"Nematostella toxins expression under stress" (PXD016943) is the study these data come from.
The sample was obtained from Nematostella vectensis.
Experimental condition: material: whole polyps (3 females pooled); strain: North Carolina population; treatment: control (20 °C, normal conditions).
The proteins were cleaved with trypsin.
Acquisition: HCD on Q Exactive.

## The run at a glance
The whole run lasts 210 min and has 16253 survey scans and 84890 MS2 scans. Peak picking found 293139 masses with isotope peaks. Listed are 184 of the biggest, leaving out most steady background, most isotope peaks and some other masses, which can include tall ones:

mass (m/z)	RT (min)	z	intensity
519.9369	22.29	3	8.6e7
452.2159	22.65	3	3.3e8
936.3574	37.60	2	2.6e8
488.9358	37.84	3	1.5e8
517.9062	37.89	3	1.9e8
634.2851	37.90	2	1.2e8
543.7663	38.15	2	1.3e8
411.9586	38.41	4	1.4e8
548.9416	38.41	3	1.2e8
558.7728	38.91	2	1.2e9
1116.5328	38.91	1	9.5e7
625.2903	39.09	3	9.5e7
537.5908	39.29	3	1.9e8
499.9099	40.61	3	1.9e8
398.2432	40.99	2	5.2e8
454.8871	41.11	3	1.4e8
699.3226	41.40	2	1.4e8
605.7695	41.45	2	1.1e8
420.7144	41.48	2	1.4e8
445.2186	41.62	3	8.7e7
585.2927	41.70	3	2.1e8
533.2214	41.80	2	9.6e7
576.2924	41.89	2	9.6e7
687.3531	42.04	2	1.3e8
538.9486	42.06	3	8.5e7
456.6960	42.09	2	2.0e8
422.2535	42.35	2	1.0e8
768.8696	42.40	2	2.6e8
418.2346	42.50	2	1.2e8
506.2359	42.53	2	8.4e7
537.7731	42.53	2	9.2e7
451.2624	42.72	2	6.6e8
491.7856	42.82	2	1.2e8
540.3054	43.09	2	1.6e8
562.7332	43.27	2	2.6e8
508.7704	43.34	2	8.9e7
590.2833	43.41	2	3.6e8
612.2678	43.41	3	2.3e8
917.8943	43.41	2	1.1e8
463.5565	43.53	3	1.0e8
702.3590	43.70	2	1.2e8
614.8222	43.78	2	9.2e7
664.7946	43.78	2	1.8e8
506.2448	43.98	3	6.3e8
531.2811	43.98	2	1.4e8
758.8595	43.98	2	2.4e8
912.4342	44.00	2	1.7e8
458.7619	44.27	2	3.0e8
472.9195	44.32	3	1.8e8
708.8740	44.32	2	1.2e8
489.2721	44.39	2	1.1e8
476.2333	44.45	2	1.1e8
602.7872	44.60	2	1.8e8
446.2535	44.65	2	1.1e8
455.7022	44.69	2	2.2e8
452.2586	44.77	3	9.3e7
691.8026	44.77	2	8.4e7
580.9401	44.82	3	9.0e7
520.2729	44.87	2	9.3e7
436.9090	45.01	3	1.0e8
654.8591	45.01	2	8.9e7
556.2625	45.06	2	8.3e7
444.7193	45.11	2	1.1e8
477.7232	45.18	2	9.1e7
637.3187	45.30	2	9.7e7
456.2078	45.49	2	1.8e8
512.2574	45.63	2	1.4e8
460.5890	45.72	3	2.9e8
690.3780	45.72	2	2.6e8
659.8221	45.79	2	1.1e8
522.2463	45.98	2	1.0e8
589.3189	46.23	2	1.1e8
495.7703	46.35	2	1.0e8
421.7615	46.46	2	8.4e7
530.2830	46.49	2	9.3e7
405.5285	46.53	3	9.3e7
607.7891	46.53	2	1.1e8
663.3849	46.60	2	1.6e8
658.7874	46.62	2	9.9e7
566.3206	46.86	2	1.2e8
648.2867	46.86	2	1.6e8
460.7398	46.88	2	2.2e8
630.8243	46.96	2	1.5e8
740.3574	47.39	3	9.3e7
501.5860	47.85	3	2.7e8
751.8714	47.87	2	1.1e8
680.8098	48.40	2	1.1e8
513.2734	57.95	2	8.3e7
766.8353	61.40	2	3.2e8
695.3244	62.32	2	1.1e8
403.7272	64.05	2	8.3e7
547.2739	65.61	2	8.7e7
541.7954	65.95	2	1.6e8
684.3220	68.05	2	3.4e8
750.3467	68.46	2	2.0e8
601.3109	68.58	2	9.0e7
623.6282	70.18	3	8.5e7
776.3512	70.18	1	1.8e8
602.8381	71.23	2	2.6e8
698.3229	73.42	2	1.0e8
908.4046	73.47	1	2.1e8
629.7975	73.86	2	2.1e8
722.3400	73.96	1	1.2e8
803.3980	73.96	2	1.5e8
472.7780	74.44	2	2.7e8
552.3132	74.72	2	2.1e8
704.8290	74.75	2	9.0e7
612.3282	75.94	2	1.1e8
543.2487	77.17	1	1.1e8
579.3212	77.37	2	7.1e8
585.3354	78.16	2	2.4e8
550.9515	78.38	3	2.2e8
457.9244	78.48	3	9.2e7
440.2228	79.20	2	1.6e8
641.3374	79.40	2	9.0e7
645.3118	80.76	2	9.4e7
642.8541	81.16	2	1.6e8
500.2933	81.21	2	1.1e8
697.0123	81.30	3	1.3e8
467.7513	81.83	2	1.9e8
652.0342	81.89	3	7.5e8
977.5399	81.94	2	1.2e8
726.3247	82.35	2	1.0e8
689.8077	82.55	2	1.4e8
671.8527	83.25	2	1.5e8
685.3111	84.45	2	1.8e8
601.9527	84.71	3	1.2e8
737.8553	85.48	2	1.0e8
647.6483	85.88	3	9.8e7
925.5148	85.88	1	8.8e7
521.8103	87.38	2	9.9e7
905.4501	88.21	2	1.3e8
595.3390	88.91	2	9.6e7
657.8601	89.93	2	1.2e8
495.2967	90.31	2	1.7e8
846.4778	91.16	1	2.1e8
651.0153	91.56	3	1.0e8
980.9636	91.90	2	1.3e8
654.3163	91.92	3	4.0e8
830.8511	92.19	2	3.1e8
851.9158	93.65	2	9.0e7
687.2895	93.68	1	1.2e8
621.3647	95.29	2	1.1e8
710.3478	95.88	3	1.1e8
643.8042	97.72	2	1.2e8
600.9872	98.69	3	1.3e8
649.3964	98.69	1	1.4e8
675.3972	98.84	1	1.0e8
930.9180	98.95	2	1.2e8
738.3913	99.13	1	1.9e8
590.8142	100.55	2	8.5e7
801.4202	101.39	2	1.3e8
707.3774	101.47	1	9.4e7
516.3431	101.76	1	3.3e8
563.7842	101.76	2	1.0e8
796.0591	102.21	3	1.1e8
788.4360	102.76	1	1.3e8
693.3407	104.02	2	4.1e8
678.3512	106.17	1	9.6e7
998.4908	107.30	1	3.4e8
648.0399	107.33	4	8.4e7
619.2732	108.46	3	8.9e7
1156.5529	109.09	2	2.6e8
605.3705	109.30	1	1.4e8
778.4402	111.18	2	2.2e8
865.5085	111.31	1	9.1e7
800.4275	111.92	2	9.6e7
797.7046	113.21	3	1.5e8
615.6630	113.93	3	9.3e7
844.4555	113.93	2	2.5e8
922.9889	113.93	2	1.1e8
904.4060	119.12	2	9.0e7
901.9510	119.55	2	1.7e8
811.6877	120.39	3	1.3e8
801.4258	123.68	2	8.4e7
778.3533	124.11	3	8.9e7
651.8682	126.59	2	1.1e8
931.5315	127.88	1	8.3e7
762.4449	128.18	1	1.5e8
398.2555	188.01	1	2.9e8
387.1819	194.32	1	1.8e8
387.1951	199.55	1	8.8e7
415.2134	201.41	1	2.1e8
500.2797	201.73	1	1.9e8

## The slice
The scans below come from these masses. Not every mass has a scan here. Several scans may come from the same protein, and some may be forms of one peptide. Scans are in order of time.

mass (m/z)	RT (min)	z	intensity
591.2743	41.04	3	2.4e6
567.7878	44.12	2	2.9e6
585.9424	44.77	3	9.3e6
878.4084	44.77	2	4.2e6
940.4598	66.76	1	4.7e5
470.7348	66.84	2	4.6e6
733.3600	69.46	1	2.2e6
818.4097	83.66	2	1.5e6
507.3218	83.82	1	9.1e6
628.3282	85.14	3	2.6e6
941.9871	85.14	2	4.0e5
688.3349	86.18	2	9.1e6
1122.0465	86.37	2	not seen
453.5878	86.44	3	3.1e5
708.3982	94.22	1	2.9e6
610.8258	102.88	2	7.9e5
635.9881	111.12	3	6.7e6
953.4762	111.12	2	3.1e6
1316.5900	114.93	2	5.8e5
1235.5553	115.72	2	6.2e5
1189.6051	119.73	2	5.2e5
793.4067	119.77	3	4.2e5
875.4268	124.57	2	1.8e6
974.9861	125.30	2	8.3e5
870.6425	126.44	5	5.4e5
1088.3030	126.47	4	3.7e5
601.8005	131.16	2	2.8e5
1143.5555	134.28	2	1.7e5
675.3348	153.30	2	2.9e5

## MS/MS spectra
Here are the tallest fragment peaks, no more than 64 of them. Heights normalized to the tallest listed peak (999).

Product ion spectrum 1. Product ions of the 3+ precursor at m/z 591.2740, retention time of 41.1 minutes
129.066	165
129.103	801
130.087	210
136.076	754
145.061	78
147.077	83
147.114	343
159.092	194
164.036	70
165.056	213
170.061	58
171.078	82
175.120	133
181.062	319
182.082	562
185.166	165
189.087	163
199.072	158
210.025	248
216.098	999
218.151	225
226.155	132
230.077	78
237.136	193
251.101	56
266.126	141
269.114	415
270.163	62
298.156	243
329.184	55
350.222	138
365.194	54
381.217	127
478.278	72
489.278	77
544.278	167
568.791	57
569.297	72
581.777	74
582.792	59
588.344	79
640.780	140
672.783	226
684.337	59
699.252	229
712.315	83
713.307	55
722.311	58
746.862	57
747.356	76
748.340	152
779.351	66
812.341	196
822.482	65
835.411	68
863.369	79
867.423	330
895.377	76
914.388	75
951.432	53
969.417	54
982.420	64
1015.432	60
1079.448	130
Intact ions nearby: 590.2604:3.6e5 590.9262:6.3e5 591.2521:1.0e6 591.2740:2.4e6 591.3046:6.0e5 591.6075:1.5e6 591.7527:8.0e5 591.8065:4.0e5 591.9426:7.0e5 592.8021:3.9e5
Proposed sequence: SQIVHQSEDGM[+15.9949]YYAK
Probability: 0.99
Other contenders: none
Assignments: 147.114 (y1 +K) | 218.151 (y2 +A) | 381.217 (y3 +Y) | 544.278 (y4 +Y) | 748.340 (y6 +GM[+15.9949]) | 863.369 (y7 +D) | 1079.448 (y9 +SE) | 672.783 (y11++ +HQ) | 722.311 (y12++ +V) | 216.098 (b2 +SQ) | 329.184 (b3 +I) | 129.103 (y1-H2O) | 130.087 (y1-NH3) | 684.337 (y6-CH4SO) | 640.780 (y11-CH4SO++) | 713.307 (y12-H2O++) | 199.072 (b2-NH3) | 350.222 (internal IVH) | 365.194 (internal VHQ) | 478.278 (internal QIVH) | 136.076 (Imm-Y)

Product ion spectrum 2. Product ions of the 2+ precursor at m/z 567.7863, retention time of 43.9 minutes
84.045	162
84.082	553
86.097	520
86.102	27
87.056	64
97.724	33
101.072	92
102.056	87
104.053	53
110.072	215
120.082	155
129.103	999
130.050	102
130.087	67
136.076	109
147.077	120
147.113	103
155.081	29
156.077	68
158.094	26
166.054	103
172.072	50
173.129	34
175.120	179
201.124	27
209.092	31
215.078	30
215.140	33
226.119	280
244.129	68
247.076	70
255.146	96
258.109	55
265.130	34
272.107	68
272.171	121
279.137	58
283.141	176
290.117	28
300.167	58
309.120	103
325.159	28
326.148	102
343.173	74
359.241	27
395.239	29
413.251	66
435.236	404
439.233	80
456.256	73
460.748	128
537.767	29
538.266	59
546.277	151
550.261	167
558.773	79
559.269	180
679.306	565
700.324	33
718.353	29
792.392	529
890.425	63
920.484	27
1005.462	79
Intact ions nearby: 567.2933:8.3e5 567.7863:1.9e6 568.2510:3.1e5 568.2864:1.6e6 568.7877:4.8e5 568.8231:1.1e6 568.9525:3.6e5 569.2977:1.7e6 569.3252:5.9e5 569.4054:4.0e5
Proposed sequence: [+43.0058]-GNKIEDYPR
Probability: 0.85
Other contenders: none
Assignments: 175.120 (y1 +R) | 272.171 (y2 +P) | 435.236 (y3 +Y) | 550.261 (y4 +D) | 679.306 (y5 +E) | 792.392 (y6 +I) | 920.484 (y7 +K) | 460.748 (y7++) | 215.078 (b2 +[+43.0058]-GN) | 343.173 (b3 +K) | 456.256 (b4 +I) | 700.324 (b6 +ED) | 158.094 (y1-NH3) | 255.146 (y2-NH3) | 325.159 (b3-H2O) | 326.148 (b3-NH3) | 439.233 (b4-NH3) | 558.773 (precursor-H2O++) | 559.269 (precursor-NH3++) | 84.045 (Imm-E-H2O) | 84.082 (Imm-K-NH3) | 86.097 (Imm-L/I) | 87.056 (Imm-N) | 102.056 (Imm-E) | 136.076 (Imm-Y)

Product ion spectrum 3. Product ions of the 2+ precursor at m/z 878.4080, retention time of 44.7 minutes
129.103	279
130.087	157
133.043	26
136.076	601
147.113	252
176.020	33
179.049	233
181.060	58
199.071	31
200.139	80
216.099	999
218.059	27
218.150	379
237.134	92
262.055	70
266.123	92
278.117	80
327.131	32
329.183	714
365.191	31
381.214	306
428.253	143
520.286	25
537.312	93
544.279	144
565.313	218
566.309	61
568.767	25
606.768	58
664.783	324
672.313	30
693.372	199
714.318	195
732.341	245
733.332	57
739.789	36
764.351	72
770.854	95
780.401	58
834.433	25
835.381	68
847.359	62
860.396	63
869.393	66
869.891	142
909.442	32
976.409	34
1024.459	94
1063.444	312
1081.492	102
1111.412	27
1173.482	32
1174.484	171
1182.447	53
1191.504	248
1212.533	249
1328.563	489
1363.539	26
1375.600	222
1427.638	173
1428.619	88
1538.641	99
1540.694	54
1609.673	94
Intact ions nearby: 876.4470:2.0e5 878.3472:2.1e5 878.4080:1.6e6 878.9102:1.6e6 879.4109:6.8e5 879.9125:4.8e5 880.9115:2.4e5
Against scan 1, this peptide measures about 16.00 Da lighter. Recurring here: that scan's b2, b3, y1, y2, y3 and y4. Shifted by that mass, divided by the ion's charge: that scan's y6 to 732.341, y7 to 847.359, y9 to 1063.444, y11++ to 664.783, y12++ to 714.318.
Proposed sequence: SQIVHQSEDGMYYAK
Probability: 0.99
Other contenders: none
Assignments: 147.113 (y1 +K) | 218.150 (y2 +A) | 381.214 (y3 +Y) | 544.279 (y4 +Y) | 732.341 (y6 +GM) | 847.359 (y7 +D) | 976.409 (y8 +E) | 1063.444 (y9 +S) | 1191.504 (y10 +Q) | 1328.563 (y11 +H) | 664.783 (y11++) | 1427.638 (y12 +V) | 714.318 (y12++) | 770.854 (y13++ +I) | 216.099 (b2 +SQ) | 329.183 (b3 +I) | 428.253 (b4 +V) | 565.313 (b5 +H) | 693.372 (b6 +Q) | 780.401 (b7 +S) | 909.442 (b8 +E) | 1081.492 (b10 +DG) | 1212.533 (b11 +M) | 606.768 (b11++) | 1375.600 (b12 +Y) | 129.103 (y1-H2O) | 130.087 (y1-NH3) | 200.139 (y2-H2O) | 1173.482 (y10-H2O) | 1174.484 (y10-NH3) | 199.071 (b2-NH3) | 537.312 (a5) | 869.393 (precursor-H2O++) | 869.891 (precursor-NH3++) | 237.134 (internal VH) | 266.123 (internal HQ) | 365.191 (internal VHQ) | 136.076 (Imm-Y)

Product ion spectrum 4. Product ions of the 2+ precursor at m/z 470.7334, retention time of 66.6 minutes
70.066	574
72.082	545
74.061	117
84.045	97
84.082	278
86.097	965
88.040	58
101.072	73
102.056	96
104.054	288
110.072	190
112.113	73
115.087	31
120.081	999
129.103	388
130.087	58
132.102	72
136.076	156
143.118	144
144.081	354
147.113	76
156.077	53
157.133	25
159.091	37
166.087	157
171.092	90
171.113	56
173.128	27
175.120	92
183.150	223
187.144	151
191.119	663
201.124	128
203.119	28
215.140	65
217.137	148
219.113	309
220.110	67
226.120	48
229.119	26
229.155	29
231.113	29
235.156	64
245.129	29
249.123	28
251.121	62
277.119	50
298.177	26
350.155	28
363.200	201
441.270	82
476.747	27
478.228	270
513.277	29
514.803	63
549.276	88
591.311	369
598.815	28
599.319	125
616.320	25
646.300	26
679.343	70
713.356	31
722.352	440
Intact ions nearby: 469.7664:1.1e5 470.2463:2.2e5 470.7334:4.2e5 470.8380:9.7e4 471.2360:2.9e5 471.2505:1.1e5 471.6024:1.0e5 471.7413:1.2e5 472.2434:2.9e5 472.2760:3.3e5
Proposed sequence: AFMIDTSR
Probability: 0.98
Other contenders: none
Assignments: 175.120 (y1 +R) | 363.200 (y3 +TS) | 478.228 (y4 +D) | 591.311 (y5 +I) | 722.352 (y6 +M) | 219.113 (b2 +AF) | 350.155 (b3 +M) | 191.119 (a2) | 201.124 (internal ID-CO) | 229.119 (internal ID) | 74.061 (Imm-T) | 86.097 (Imm-L/I) | 88.040 (Imm-D) | 104.054 (Imm-M) | 120.081 (Imm-F)

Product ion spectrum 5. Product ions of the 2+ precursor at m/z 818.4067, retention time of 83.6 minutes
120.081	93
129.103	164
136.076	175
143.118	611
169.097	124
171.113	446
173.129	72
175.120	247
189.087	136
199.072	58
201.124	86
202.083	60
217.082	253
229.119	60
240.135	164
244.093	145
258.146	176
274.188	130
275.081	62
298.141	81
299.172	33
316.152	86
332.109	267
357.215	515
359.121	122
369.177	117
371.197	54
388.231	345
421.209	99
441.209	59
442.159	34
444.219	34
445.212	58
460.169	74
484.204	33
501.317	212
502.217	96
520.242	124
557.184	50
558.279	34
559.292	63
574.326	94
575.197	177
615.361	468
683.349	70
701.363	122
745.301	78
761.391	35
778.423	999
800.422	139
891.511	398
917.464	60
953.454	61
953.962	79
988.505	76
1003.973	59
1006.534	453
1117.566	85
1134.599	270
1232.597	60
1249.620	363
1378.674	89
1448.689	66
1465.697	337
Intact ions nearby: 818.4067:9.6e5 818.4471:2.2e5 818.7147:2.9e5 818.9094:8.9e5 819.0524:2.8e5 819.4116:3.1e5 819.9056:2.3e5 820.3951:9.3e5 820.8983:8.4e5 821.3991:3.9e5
Proposed sequence: AVSEDQDIYNLNVR
Probability: 0.99
Other contenders: none
Assignments: 175.120 (y1 +R) | 274.188 (y2 +V) | 388.231 (y3 +N) | 501.317 (y4 +L) | 615.361 (y5 +N) | 778.423 (y6 +Y) | 891.511 (y7 +I) | 1006.534 (y8 +D) | 1134.599 (y9 +Q) | 1249.620 (y10 +D) | 1378.674 (y11 +E) | 1465.697 (y12 +S) | 171.113 (b2 +AV) | 258.146 (b3 +S) | 502.217 (b5 +ED) | 745.301 (b7 +QD) | 761.391 (y6-NH3) | 1117.566 (y9-NH3) | 559.292 (y9-NH3++) | 1232.597 (y10-NH3) | 240.135 (b3-H2O) | 369.177 (b4-H2O) | 484.204 (b5-H2O) | 143.118 (a2) | 189.087 (internal SE-CO) | 199.072 (internal SE-H2O) | 201.124 (internal DI-CO) | 217.082 (internal SE) | 229.119 (internal DI) | 244.093 (internal DQ) | 298.141 (internal VSE-H2O) | 316.152 (internal VSE) | 332.109 (internal SED) | 359.121 (internal DQD) | 460.169 (internal SEDQ) | 520.242 (internal QDIY) | 136.076 (Imm-Y)

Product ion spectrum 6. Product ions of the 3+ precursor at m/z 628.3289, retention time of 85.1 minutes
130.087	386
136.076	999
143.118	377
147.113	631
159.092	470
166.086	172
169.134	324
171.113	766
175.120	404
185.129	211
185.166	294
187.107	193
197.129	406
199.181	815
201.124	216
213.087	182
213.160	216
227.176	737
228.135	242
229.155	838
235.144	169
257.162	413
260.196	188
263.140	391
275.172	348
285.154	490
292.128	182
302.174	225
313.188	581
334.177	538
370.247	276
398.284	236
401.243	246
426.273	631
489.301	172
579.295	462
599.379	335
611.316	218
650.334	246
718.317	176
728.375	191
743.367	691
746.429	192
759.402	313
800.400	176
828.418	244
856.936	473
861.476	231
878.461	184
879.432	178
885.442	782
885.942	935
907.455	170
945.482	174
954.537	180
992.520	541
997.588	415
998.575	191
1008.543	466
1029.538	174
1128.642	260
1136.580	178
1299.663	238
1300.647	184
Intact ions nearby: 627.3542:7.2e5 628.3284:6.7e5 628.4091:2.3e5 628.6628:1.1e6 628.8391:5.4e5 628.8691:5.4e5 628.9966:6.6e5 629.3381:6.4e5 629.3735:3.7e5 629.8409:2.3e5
Proposed sequence: LGGGLGEYQFDKETLGAK
Probability: 0.99
Other contenders: none
Assignments: 147.113 (y1 +K) | 275.172 (y3 +GA) | 489.301 (y5 +TL) | 861.476 (y8 +DKE) | 1008.543 (y9 +F) | 1299.663 (y11 +YQ) | 650.334 (y11++) | 743.367 (y13++ +GE) | 828.418 (y15++ +GL) | 856.936 (y16++ +G) | 885.442 (y17++ +G) | 171.113 (b2 +LG) | 228.135 (b3 +G) | 285.154 (b4 +G) | 130.087 (y1-NH3) | 201.124 (y2-NH3) | 257.162 (y3-H2O) | 370.247 (y4-H2O) | 143.118 (a2) | 136.076 (Imm-Y) | 885.942 (y17++ 13C)

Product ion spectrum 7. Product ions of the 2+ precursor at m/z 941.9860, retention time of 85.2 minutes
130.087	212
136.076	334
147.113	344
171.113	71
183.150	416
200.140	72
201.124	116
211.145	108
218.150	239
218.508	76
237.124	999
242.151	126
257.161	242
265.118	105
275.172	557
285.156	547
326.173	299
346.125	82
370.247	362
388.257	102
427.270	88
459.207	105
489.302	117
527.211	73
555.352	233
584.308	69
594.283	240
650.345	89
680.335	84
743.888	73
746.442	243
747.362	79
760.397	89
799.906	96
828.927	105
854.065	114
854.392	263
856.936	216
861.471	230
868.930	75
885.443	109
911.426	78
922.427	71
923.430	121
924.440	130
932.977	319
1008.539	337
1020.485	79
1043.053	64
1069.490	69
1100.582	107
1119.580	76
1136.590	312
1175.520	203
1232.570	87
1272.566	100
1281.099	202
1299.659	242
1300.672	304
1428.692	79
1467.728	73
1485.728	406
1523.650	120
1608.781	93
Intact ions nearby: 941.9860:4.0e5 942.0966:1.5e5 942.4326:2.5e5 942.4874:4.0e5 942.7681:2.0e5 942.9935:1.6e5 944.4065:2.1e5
The same neutral mass as scan 6, at another charge and at about the same time. Shared peaks include scan 6's y1, y3, y5, y8, y9, y11, y16++ and y17++.
Proposed sequence: LGGGLGEYQFDKETLGAK
Probability: 0.99
Other contenders: none
Assignments: 147.113 (y1 +K) | 218.150 (y2 +A) | 275.172 (y3 +G) | 388.257 (y4 +L) | 489.302 (y5 +T) | 746.442 (y7 +KE) | 861.471 (y8 +D) | 1008.539 (y9 +F) | 1136.590 (y10 +Q) | 1299.659 (y11 +Y) | 1428.692 (y12 +E) | 1485.728 (y13 +G) | 799.906 (y14++ +L) | 856.936 (y16++ +GG) | 885.443 (y17++ +G) | 171.113 (b2 +LG) | 285.156 (b4 +GG) | 584.308 (b7 +LGE) | 747.362 (b8 +Y) | 1608.781 (b15) | 868.930 (b17++ +GA) | 130.087 (y1-NH3) | 201.124 (y2-NH3) | 257.161 (y3-H2O) | 370.247 (y4-H2O) | 1119.580 (y10-NH3) | 1467.728 (y13-H2O) | 200.140 (a3) | 932.977 (precursor-H2O++) | 242.151 (internal LGA) | 136.076 (Imm-Y) | 1300.672 (y11 13C)

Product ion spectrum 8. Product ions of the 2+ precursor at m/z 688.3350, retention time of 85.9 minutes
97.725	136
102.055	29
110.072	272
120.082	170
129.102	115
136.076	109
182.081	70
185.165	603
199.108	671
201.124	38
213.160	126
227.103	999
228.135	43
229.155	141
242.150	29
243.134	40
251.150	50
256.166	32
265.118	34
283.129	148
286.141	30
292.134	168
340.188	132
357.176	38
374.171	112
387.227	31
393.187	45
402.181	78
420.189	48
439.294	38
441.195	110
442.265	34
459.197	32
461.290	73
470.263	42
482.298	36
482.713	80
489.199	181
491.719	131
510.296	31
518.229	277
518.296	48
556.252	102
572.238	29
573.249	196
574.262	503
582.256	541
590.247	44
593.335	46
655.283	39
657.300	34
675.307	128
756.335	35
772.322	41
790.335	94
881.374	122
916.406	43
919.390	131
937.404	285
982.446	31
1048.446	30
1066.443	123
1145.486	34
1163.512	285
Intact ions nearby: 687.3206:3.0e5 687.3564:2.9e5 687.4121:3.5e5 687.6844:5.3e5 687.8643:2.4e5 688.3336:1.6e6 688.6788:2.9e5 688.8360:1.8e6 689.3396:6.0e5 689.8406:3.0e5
Proposed sequence: VIPEFDTPGHTY
Probability: 0.99
Other contenders: none
Assignments: 182.081 (y1 +Y) | 283.129 (y2 +T) | 420.189 (y3 +H) | 574.262 (y5 +PG) | 675.307 (y6 +T) | 790.335 (y7 +D) | 937.404 (y8 +F) | 1066.443 (y9 +E) | 1163.512 (y10 +P) | 582.256 (y10++) | 213.160 (b2 +VI) | 265.118 (y2-H2O) | 402.181 (y3-H2O) | 459.197 (y4-H2O) | 556.252 (y5-H2O) | 657.300 (y6-H2O) | 772.322 (y7-H2O) | 919.390 (y8-H2O) | 1048.446 (y9-H2O) | 1145.486 (y10-H2O) | 573.249 (y10-H2O++) | 185.165 (a2) | 199.108 (internal TP) | 227.103 (internal PE) | 340.188 (internal IPE) | 374.171 (internal PEF) | 393.187 (internal TPGH) | 489.199 (internal PEFD) | 590.247 (internal PEFDT) | 102.055 (Imm-E) | 110.072 (Imm-H) | 120.082 (Imm-F) | 136.076 (Imm-Y)

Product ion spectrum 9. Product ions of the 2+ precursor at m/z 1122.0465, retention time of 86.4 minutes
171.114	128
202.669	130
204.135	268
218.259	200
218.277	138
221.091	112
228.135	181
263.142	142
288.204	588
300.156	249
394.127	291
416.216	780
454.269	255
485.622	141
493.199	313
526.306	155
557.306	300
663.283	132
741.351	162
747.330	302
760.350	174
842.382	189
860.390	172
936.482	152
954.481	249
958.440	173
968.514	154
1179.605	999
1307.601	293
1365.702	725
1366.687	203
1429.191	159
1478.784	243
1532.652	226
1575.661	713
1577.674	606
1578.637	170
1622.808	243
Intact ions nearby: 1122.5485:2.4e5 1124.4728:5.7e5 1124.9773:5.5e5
Proposed sequence: DDYVQGSIWPNPQAQKPDGK
Probability: 0.90
Other contenders: none
Assignments: 204.135 (y2 +GK) | 416.216 (y4 +PD) | 968.514 (y9) | 1179.605 (y11 +PN) | 1365.702 (y12 +W) | 1478.784 (y13 +I) | 1622.808 (y15 +GS) | 394.127 (b3 +DDY) | 493.199 (b4 +V) | 526.306 (y5-H2O) | 860.390 (b8-H2O) | 228.135 (internal VQ) | 263.142 (internal YV)

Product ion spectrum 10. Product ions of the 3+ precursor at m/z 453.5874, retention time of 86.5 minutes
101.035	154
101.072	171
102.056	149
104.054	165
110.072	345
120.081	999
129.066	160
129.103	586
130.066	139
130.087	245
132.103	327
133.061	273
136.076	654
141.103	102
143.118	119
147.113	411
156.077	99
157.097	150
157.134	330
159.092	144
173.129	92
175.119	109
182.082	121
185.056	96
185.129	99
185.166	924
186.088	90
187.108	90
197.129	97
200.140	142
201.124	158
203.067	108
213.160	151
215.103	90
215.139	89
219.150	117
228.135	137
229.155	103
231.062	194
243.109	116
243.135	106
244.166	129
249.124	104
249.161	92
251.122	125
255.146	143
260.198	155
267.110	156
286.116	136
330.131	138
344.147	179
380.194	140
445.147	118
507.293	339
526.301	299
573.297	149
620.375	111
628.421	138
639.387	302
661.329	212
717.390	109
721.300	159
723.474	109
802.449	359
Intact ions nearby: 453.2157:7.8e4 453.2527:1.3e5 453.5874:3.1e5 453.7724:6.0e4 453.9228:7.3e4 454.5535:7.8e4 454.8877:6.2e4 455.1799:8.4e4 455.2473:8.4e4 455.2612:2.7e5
Proposed sequence: unassigned

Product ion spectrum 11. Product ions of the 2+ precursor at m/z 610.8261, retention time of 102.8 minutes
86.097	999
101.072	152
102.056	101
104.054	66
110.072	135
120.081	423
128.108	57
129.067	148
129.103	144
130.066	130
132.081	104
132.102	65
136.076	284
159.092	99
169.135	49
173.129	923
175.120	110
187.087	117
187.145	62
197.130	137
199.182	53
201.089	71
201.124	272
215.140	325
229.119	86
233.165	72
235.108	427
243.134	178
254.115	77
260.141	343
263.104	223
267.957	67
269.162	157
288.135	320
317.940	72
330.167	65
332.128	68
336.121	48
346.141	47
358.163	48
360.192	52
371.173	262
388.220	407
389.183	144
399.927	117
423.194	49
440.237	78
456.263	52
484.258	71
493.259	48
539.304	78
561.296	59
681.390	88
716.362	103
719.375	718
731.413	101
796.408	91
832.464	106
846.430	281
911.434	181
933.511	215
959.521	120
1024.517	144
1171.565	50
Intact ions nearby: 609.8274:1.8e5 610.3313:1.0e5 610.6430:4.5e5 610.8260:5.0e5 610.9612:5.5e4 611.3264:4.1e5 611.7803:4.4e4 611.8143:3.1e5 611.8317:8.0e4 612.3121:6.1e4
Proposed sequence: TWTIPSFPSGK
Probability: 0.70
Other contenders: none
Assignments: 388.220 (y4) | 719.375 (y7 +PSF) | 360.192 (y7++) | 832.464 (y8 +I) | 933.511 (y9 +T) | 288.135 (b2 +TW) | 389.183 (b3 +T) | 129.103 (y1-H2O) | 371.173 (b3-H2O) | 484.258 (b4-H2O) | 260.141 (a2) | 86.097 (Imm-L/I) | 120.081 (Imm-F) | 159.092 (Imm-W)

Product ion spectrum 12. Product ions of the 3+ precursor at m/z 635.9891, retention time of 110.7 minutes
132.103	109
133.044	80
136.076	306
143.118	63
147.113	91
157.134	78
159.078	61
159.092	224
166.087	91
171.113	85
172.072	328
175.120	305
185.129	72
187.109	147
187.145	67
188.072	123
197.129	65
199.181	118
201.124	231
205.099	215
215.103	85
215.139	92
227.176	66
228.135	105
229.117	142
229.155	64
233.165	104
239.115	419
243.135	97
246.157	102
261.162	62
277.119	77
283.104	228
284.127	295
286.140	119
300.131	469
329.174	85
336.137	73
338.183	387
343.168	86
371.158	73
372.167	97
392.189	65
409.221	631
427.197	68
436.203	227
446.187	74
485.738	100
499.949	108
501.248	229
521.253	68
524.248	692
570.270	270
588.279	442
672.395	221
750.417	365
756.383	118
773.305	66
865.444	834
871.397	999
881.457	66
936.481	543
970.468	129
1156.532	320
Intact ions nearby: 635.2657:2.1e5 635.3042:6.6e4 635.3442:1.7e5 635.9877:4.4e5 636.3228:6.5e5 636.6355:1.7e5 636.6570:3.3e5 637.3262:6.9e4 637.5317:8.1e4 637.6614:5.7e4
Proposed sequence: THVYSPADVADIIDYAR
Probability: 0.99
Other contenders: none
Assignments: 175.120 (y1 +R) | 246.157 (y2 +A) | 409.221 (y3 +Y) | 524.248 (y4 +D) | 750.417 (y6 +II) | 865.444 (y7 +D) | 936.481 (y8 +A) | 239.115 (b2 +TH) | 338.183 (b3 +V) | 501.248 (b4 +Y) | 588.279 (b5 +S) | 343.168 (b6++ +P) | 871.397 (b8 +AD) | 436.203 (b8++) | 970.468 (b9 +V) | 485.738 (b9++) | 521.253 (b10++ +A) | 1156.532 (b11 +D) | 570.270 (b5-H2O) | 427.197 (b8-H2O++) | 143.118 (internal VA-CO) | 171.113 (internal VA) | 187.109 (internal DV-CO) | 199.181 (internal II-CO) | 201.124 (internal DI-CO) | 215.103 (internal DV) | 227.176 (internal II) | 229.117 (internal DI) | 284.127 (internal PAD) | 286.140 (internal ADV) | 371.158 (internal SPAD) | 136.076 (Imm-Y)

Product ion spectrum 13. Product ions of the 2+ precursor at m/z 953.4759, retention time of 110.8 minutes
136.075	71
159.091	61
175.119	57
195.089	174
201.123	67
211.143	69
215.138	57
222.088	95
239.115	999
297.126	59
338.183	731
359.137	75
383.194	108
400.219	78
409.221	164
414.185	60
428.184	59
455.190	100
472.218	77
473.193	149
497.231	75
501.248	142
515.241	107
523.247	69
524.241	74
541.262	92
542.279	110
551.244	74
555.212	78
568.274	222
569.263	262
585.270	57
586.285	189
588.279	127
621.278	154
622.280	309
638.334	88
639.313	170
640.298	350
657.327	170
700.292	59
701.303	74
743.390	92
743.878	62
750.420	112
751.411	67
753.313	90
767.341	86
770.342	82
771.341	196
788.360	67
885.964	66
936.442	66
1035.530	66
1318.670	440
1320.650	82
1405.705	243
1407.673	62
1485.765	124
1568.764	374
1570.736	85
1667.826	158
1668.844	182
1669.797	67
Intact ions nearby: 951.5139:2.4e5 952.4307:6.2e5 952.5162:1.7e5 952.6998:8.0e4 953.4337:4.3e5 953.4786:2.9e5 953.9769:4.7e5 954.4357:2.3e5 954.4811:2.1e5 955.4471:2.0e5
The same neutral mass as scan 12, at another charge and at about the same time. The peaks in common include scan 12's b2, b3, b4, b5, y1, y3 and y6.
Proposed sequence: THVYSPADVADIIDYAR
Probability: 0.99
Other contenders: none
Assignments: 175.119 (y1 +R) | 409.221 (y3 +YA) | 750.420 (y6 +IID) | 1318.670 (y12) | 1405.705 (y13 +S) | 1568.764 (y14 +Y) | 1667.826 (y15 +V) | 239.115 (b2 +TH) | 338.183 (b3 +V) | 501.248 (b4 +Y) | 588.279 (b5 +S) | 383.194 (internal PADV) | 569.263 (internal PADVAD) | 136.075 (Imm-Y) | 1668.844 (y15 13C)

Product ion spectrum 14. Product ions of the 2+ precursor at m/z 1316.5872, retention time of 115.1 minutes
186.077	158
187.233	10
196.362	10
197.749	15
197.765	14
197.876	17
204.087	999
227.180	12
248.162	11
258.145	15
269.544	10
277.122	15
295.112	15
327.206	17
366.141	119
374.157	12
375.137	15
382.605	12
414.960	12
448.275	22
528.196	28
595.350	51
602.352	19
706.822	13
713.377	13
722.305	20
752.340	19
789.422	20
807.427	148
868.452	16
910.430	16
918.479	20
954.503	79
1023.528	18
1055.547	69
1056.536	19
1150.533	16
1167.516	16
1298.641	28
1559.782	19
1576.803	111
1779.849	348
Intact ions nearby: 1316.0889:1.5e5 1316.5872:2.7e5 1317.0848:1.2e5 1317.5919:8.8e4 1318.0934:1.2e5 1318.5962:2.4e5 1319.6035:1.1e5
Proposed sequence: YMNLTFPDFTVTK carrying about 1054 Da of N-glycan of unsettled composition, taking the precursor as the M+1 isotope peak
Probability: 0.90
Other contenders: none
Assignments: 248.162 (y2 +TK) | 448.275 (y4 +TV) | 595.350 (y5 +F) | 807.427 (y7 +PD) | 954.503 (y8 +F) | 1055.547 (y9 +T) | 295.112 (b2 +YM) | 789.422 (y7-H2O) | 752.340 (b6-H2O) | 186.077 (ox HexNAc-H2O) | 204.087 (ox HexNAc) | 366.141 (ox HexHexNAc) | 528.196 (ox Hex2HexNAc) | 1576.803 (Y0) | 1779.849 (Y1)

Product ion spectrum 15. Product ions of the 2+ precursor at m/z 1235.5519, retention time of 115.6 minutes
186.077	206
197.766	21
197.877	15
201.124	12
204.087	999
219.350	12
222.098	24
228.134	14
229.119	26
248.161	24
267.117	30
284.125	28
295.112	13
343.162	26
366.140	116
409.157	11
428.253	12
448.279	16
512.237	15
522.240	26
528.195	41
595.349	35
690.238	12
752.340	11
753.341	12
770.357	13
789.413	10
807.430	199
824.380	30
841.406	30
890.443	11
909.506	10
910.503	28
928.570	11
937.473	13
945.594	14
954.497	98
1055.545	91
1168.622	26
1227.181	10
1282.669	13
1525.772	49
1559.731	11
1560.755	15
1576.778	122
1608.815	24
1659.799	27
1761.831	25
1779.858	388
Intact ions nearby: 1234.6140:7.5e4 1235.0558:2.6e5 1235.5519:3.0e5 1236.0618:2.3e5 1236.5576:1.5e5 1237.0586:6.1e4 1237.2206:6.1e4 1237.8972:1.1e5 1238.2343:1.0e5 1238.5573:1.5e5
Proposed sequence: YMN[+892.3172]LTFPDFTVTK picked at isotope +1
Probability: 0.90
Other contenders: none
Assignments: 248.161 (y2 +TK) | 448.279 (y4 +TV) | 595.349 (y5 +F) | 807.430 (y7 +PD) | 954.497 (y8 +F) | 1055.545 (y9 +T) | 1168.622 (y10 +L) | 1282.669 (y11 +N) | 295.112 (b2 +YM) | 409.157 (b3 +N) | 522.240 (b4 +L) | 770.357 (b6 +TF) | 789.413 (y7-H2O) | 937.473 (y8-NH3) | 752.340 (b6-H2O) | 267.117 (a2) | 186.077 (ox HexNAc-H2O) | 204.087 (ox HexNAc) | 366.140 (ox HexHexNAc) | 528.195 (ox Hex2HexNAc) | 890.443 (Y1++) | 1576.778 (Y0) | 1779.858 (Y1) | 201.124 (internal TV) | 228.134 (internal NL) | 753.341 (b6-H2O 13C)

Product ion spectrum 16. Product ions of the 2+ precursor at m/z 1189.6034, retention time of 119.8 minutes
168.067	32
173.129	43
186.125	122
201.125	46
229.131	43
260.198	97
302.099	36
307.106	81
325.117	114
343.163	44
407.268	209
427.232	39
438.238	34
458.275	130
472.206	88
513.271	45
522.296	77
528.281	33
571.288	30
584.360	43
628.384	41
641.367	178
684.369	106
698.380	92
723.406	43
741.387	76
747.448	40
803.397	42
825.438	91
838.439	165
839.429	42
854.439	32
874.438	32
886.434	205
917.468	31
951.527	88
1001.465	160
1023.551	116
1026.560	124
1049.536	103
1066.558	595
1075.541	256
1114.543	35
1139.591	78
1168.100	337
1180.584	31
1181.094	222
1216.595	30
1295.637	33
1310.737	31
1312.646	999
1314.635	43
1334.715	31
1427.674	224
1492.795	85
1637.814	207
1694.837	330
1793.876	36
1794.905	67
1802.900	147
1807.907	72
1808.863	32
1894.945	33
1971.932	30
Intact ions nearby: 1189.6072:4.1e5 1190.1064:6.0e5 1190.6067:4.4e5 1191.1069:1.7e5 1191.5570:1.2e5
Proposed sequence: [+43.0058]-GKPTGSLGPIDPTIDSNYDFLK
Probability: 0.85
Other contenders: none
Assignments: 260.198 (y2 +LK) | 407.268 (y3 +F) | 522.296 (y4 +D) | 886.434 (y7 +SNY) | 1001.465 (y8 +D) | 1114.543 (y9 +I) | 1312.646 (y11 +PT) | 1427.674 (y12 +D) | 1637.814 (y14 +PI) | 1694.837 (y15 +G) | 1807.907 (y16 +L) | 1894.945 (y17 +S) | 1075.541 (y20++ +PTG) | 1139.591 (y21++ +K) | 229.131 (b2 +[+43.0058]-GK) | 427.232 (b4 +PT) | 571.288 (b6 +GS) | 684.369 (b7 +L) | 741.387 (b8 +G) | 838.439 (b9 +P) | 951.527 (b10 +I) | 1066.558 (b11 +D) | 1971.932 (b19) | 1049.536 (b11-NH3) | 1180.584 (precursor-H2O++) | 1181.094 (precursor-NH3++) | 173.129 (internal SL-CO) | 201.125 (internal SL) | 343.163 (internal PTGS) | 513.271 (internal PTGSLG)

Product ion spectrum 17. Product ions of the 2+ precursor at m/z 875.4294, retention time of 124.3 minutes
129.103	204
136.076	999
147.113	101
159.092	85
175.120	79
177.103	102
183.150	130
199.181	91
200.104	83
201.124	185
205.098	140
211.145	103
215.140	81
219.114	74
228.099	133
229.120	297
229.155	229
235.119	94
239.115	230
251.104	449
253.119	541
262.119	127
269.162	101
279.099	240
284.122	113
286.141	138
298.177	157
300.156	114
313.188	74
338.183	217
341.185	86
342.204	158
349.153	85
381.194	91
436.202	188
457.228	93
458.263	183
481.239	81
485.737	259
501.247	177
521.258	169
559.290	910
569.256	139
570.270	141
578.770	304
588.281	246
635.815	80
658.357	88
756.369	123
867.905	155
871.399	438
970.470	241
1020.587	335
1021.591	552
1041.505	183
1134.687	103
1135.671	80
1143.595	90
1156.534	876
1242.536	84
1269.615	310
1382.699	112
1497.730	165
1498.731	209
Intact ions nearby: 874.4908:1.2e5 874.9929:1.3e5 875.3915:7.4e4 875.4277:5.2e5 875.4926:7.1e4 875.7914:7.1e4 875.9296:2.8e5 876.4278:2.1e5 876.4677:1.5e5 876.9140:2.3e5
Compared with scan 13, this peptide measures about 156.09 Da lighter. Recurring here: scan 13's b2, b3, b4 and b5.
Proposed sequence: THVYSPADVADIIDYA
Probability: 0.99
Other contenders: none
Assignments: 253.119 (y2 +YA) | 239.115 (b2 +TH) | 338.183 (b3 +V) | 501.247 (b4 +Y) | 588.281 (b5 +S) | 756.369 (b7 +PA) | 871.399 (b8 +D) | 436.202 (b8++) | 970.470 (b9 +V) | 485.737 (b9++) | 1041.505 (b10 +A) | 521.258 (b10++) | 1156.534 (b11 +D) | 578.770 (b11++) | 1269.615 (b12 +I) | 1382.699 (b13 +I) | 1497.730 (b14 +D) | 570.270 (b5-H2O) | 201.124 (internal DI-CO) | 229.120 (internal DI) | 251.104 (internal YS) | 279.099 (internal DY) | 286.141 (internal ADV) | 300.156 (internal ADI) | 342.204 (internal DII) | 457.228 (internal DIID) | 569.256 (internal PADVAD) | 136.076 (Imm-Y) | 1498.731 (b14 13C)

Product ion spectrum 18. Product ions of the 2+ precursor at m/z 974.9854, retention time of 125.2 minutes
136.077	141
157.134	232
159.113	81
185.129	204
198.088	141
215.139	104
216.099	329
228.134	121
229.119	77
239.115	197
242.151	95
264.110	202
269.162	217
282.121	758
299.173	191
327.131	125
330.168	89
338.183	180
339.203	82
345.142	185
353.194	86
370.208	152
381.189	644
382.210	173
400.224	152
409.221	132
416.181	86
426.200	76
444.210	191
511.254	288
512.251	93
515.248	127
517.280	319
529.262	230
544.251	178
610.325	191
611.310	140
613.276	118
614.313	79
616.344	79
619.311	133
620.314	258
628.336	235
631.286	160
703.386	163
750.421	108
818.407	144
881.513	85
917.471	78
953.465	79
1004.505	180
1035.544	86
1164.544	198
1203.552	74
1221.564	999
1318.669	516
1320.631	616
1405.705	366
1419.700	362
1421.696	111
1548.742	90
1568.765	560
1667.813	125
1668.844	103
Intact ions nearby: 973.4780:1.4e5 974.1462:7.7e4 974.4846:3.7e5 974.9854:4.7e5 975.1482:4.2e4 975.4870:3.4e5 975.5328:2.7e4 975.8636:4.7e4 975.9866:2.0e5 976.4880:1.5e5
Compared with scan 12, this peptide measures about 43.01 Da heavier. Recurring here: scan 12's y3 and y6. Moved by the same mass: scan 12's b2 to 282.121, b3 to 381.189, b4 to 544.251, b5 to 631.286.
Proposed sequence: [+43.0058]-THVYSPADVADIIDYAR
Probability: 0.85
Other contenders: none
Assignments: 409.221 (y3 +YAR) | 750.421 (y6 +IID) | 1035.544 (y9 +VAD) | 611.310 (y11++ +AD) | 1318.669 (y12 +P) | 1405.705 (y13 +S) | 1568.765 (y14 +Y) | 282.121 (b2 +[+43.0058]-TH) | 381.189 (b3 +V) | 544.251 (b4 +Y) | 631.286 (b5 +S) | 264.110 (b2-H2O) | 613.276 (b5-H2O) | 353.194 (a3) | 136.077 (Imm-Y)

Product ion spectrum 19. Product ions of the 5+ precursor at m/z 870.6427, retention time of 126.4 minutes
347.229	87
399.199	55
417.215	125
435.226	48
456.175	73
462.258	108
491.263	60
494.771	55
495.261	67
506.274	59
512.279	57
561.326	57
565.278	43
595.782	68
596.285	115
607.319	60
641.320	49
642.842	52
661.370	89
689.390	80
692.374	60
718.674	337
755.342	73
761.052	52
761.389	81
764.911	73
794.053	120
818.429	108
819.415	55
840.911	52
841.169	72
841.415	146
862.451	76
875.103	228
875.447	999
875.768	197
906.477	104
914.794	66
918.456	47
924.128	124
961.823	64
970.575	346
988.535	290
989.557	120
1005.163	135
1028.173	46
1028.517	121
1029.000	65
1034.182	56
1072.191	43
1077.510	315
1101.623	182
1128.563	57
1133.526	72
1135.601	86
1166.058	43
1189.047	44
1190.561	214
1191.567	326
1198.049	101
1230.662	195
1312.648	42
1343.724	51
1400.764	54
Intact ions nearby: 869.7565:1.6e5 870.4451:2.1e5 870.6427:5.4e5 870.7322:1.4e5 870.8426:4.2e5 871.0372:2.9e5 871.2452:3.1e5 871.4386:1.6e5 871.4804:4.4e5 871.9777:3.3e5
Proposed sequence: EINHALLDLHQVADTNRDPQVQDFLESNFLGEQVDSIK picked at isotope +1
Probability: 0.75
Other contenders: none
Assignments: 347.229 (y3 +SIK) | 462.258 (y4 +D) | 561.326 (y5 +V) | 689.390 (y6 +Q) | 818.429 (y7 +E) | 875.447 (y8 +G) | 988.535 (y9 +L) | 494.771 (y9++) | 1135.601 (y10 +F) | 565.278 (b5) | 906.477 (b8 +LLD) | 642.842 (b11++ +LHQ) | 692.374 (b12++ +V) | 1028.517 (b18++) | 761.052 (b20+++ +PQ) | 875.103 (b23+++ +VQD) | 924.128 (b24+++ +F) | 961.823 (b25+++ +L) | 761.389 (b20+++ 13C)

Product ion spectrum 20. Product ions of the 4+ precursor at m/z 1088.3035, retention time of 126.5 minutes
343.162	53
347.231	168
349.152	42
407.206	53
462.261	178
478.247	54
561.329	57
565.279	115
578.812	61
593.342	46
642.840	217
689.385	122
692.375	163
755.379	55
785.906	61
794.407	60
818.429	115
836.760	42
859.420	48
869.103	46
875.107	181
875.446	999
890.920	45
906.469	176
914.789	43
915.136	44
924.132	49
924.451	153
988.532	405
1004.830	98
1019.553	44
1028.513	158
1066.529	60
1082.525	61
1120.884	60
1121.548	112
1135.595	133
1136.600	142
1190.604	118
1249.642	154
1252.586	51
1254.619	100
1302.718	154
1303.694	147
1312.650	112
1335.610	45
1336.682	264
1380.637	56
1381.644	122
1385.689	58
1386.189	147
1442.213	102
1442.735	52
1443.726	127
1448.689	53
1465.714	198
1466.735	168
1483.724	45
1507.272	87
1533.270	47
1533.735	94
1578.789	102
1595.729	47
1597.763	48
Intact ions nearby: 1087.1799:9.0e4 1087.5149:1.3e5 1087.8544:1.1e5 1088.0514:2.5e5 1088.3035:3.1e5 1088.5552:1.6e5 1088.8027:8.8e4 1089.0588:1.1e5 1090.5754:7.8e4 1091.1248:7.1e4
Proposed sequence: EINHALLDLHQVADTNRDPQVQDFLESNFLGEQVDSIK picked at isotope +2
Probability: 0.95
Other contenders: none
Assignments: 347.231 (y3 +SIK) | 462.261 (y4 +D) | 561.329 (y5 +V) | 689.385 (y6 +Q) | 818.429 (y7 +E) | 875.446 (y8 +G) | 988.532 (y9 +L) | 1135.595 (y10 +F) | 1249.642 (y11 +N) | 1336.682 (y12 +S) | 1465.714 (y13 +E) | 1578.789 (y14 +L) | 565.279 (b5) | 906.469 (b8 +LLD) | 1019.553 (b9 +L) | 578.812 (b10++ +H) | 642.840 (b11++ +Q) | 692.375 (b12++ +V) | 1028.513 (b18++) | 1190.604 (b21++ +PQV) | 1254.619 (b22++ +Q) | 836.760 (b22+++) | 875.107 (b23+++ +D) | 1385.689 (b24++ +F) | 924.132 (b24+++) | 1442.213 (b25++ +L) | 1004.830 (b26+++ +E) | 1120.884 (b29+++ +SNF) | 1448.689 (y13-NH3) | 1381.644 (y24-NH3++) | 343.162 (internal VQD) | 349.152 (internal SNF) | 1136.600 (y10 13C) | 1386.189 (b24++ 13C)

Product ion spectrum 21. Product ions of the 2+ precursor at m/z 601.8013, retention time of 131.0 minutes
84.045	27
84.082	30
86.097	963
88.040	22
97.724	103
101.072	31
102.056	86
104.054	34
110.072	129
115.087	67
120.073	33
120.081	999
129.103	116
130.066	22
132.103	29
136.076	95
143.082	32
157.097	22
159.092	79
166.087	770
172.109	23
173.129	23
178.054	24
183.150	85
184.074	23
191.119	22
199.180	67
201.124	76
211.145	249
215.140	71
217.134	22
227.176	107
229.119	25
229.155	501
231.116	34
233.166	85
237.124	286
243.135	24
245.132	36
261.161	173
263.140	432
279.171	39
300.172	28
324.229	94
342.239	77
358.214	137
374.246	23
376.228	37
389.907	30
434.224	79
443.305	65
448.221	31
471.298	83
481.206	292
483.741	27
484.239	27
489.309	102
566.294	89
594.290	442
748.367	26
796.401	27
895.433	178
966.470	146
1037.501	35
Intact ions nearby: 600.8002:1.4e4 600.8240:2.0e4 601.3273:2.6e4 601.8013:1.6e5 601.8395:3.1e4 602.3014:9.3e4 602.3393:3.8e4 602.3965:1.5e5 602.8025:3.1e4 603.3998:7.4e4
Proposed sequence: DDIHLPGFAAF
Probability: 0.98
Other contenders: none
Assignments: 166.087 (y1 +F) | 237.124 (y2 +A) | 481.206 (b4) | 594.290 (b5 +L) | 748.367 (b7 +PG) | 895.433 (b8 +F) | 448.221 (b8++) | 966.470 (b9 +A) | 483.741 (b9++) | 1037.501 (b10 +A) | 88.040 (a1) | 566.294 (a5) | 115.087 (internal AA-CO) | 143.082 (internal AA) | 183.150 (internal LP-CO) | 201.124 (internal DI-CO) | 211.145 (internal LP) | 229.119 (internal DI) | 86.097 (Imm-L/I) | 110.072 (Imm-H) | 120.081 (Imm-F) | 484.239 (b9++ 13C)

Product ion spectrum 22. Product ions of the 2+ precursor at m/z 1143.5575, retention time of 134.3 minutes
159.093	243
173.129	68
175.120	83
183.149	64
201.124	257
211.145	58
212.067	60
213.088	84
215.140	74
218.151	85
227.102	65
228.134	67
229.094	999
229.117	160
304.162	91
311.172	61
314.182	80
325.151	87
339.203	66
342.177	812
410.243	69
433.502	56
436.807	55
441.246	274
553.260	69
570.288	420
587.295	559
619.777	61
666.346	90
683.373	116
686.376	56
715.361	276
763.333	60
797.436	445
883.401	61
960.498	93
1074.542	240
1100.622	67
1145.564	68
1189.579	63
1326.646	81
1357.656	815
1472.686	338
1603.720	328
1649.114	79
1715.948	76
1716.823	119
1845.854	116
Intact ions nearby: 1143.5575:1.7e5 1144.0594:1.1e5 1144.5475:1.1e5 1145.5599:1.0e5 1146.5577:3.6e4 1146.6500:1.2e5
Proposed sequence: NNIVEIMDPADNYPLPWER
Probability: 0.99
Other contenders: none
Assignments: 175.120 (y1 +R) | 304.162 (y2 +E) | 587.295 (y4 +PW) | 797.436 (y6 +PL) | 960.498 (y7 +Y) | 1074.542 (y8 +N) | 1189.579 (y9 +D) | 1357.656 (y11 +PA) | 1472.686 (y12 +D) | 1603.720 (y13 +M) | 1716.823 (y14 +I) | 1845.854 (y15 +E) | 229.094 (b2 +NN) | 342.177 (b3 +I) | 441.246 (b4 +V) | 570.288 (b5 +E) | 683.373 (b6 +I) | 212.067 (b2-NH3) | 325.151 (b3-NH3) | 553.260 (b5-NH3) | 666.346 (b6-NH3) | 314.182 (a3) | 183.149 (internal PL-CO) | 201.124 (internal VE-CO) | 211.145 (internal PL) | 213.088 (internal DP) | 228.134 (internal NI) | 229.117 (internal VE) | 159.093 (Imm-W)

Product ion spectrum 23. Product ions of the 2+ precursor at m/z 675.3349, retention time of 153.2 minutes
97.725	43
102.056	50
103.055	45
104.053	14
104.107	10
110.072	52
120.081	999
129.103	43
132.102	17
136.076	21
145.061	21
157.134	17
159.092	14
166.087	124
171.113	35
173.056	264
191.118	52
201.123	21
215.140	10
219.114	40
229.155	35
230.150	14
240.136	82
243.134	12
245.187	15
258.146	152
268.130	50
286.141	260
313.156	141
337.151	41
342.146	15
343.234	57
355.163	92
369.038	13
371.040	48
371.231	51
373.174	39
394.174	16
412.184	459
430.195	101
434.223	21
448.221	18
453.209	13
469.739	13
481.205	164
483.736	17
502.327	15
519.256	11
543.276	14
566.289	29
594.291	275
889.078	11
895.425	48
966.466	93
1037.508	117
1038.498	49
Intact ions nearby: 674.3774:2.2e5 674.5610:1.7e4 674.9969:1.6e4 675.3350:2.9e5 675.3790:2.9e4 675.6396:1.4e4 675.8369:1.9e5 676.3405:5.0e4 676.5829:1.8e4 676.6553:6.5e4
Compared with scan 21, this peptide measures about 147.07 Da heavier. The peaks in common include scan 21's b4, b5, b8, b8++, b9, b9++, b10 and y1.
Proposed sequence: DDIHLPGFAAFF
Probability: 0.99
Other contenders: none
Assignments: 166.087 (y1 +F) | 313.156 (y2 +F) | 481.205 (b4) | 594.291 (b5 +L) | 895.425 (b8 +PGF) | 448.221 (b8++) | 966.466 (b9 +A) | 483.736 (b9++) | 1037.508 (b10 +A) | 519.256 (b10++) | 453.209 (a4) | 191.118 (internal FA-CO) | 219.114 (internal FA) | 110.072 (Imm-H) | 120.081 (Imm-F)

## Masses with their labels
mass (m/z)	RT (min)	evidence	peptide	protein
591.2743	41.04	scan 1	SQIVHQSEDGM[+15.9949]YYAK	Beta-hexosaminidase (A7RET7)
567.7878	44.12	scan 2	[+43.0058]-GNKIEDYPR	Beta-hexosaminidase (A7RET7)
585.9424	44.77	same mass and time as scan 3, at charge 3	SQIVHQSEDGMYYAK	Beta-hexosaminidase (A7RET7)
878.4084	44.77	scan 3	SQIVHQSEDGMYYAK	Beta-hexosaminidase (A7RET7)
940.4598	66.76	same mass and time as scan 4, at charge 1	AFMIDTSR	Beta-hexosaminidase (A7RET7)
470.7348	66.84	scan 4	AFMIDTSR	Beta-hexosaminidase (A7RET7)
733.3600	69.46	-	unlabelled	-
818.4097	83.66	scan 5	AVSEDQDIYNLNVR	Protein DD3-3 (A7SGR6)
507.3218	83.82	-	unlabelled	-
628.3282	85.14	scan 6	LGGGLGEYQFDKETLGAK	Ferritin (A7S8I5)
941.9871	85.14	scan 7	LGGGLGEYQFDKETLGAK	Ferritin (A7S8I5)
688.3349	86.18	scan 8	VIPEFDTPGHTY	Beta-hexosaminidase (A7RET7)
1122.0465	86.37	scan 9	DDYVQGSIWPNPQAQKPDGK	Beta-hexosaminidase (A7RET7)
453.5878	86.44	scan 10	unlabelled	-
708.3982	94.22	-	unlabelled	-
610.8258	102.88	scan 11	TWTIPSFPSGK (uncertain)	Protein DD3-3 (A7SGR6), if the peptide is right
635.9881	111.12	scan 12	THVYSPADVADIIDYAR	Beta-hexosaminidase (A7RET7)
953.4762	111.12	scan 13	THVYSPADVADIIDYAR	Beta-hexosaminidase (A7RET7)
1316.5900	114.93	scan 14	YMNLTFPDFTVTK, glycosylated (about 1054 Da of glycan, composition uncertain), taking the precursor as the M+1 isotope peak	Beta-hexosaminidase (A7RET7)
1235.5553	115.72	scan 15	YMN[+892.3172]LTFPDFTVTK picked at isotope +1	Beta-hexosaminidase (A7RET7)
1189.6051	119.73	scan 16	[+43.0058]-GKPTGSLGPIDPTIDSNYDFLK	Beta-hexosaminidase (A7RET7)
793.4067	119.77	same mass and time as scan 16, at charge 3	[+43.0058]-GKPTGSLGPIDPTIDSNYDFLK	Beta-hexosaminidase (A7RET7)
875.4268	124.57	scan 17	THVYSPADVADIIDYA	Beta-hexosaminidase (A7RET7)
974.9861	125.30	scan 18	[+43.0058]-THVYSPADVADIIDYAR	Beta-hexosaminidase (A7RET7)
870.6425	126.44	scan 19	EINHALLDLHQVADTNRDPQVQDFLESNFLGEQVDSIK picked at isotope +1 (uncertain)	Ferritin (A7S8I5), if the peptide is right
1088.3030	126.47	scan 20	EINHALLDLHQVADTNRDPQVQDFLESNFLGEQVDSIK picked at isotope +2	Ferritin (A7S8I5)
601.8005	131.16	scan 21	DDIHLPGFAAF	Ferritin (A7S8I5)
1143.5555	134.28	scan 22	NNIVEIMDPADNYPLPWER	Protein DD3-3 (A7SGR6)
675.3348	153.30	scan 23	DDIHLPGFAAFF	Ferritin (A7S8I5)

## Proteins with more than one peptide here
- Scans 1, 2, 3, 4, 8, 9, 12, 13, 14, 15, 16, 17 and 18: 9 peptides of Beta-hexosaminidase (NEMVEDRAFT_v1g237718, A7RET7). These scans cover residues 43-62, 90-102, 159-182, 187-194, 247-263, 269-280 and 297-318 of its 544 residues.
- Scans 5 and 22: 2 peptides of Protein DD3-3 (NEMVEDRAFT_v1g237252, A7SGR6). These scans cover residues 450-463 and 527-545 of its 647 residues. Scan 11 may belong here too.
- Scans 6, 7, 20, 21 and 23: 4 peptides of Ferritin (NEMVEDRAFT_v1g208427, A7S8I5). These scans cover residues 117-128, 182-219 and 231-248 of its 248 residues. Scan 19 may belong here too.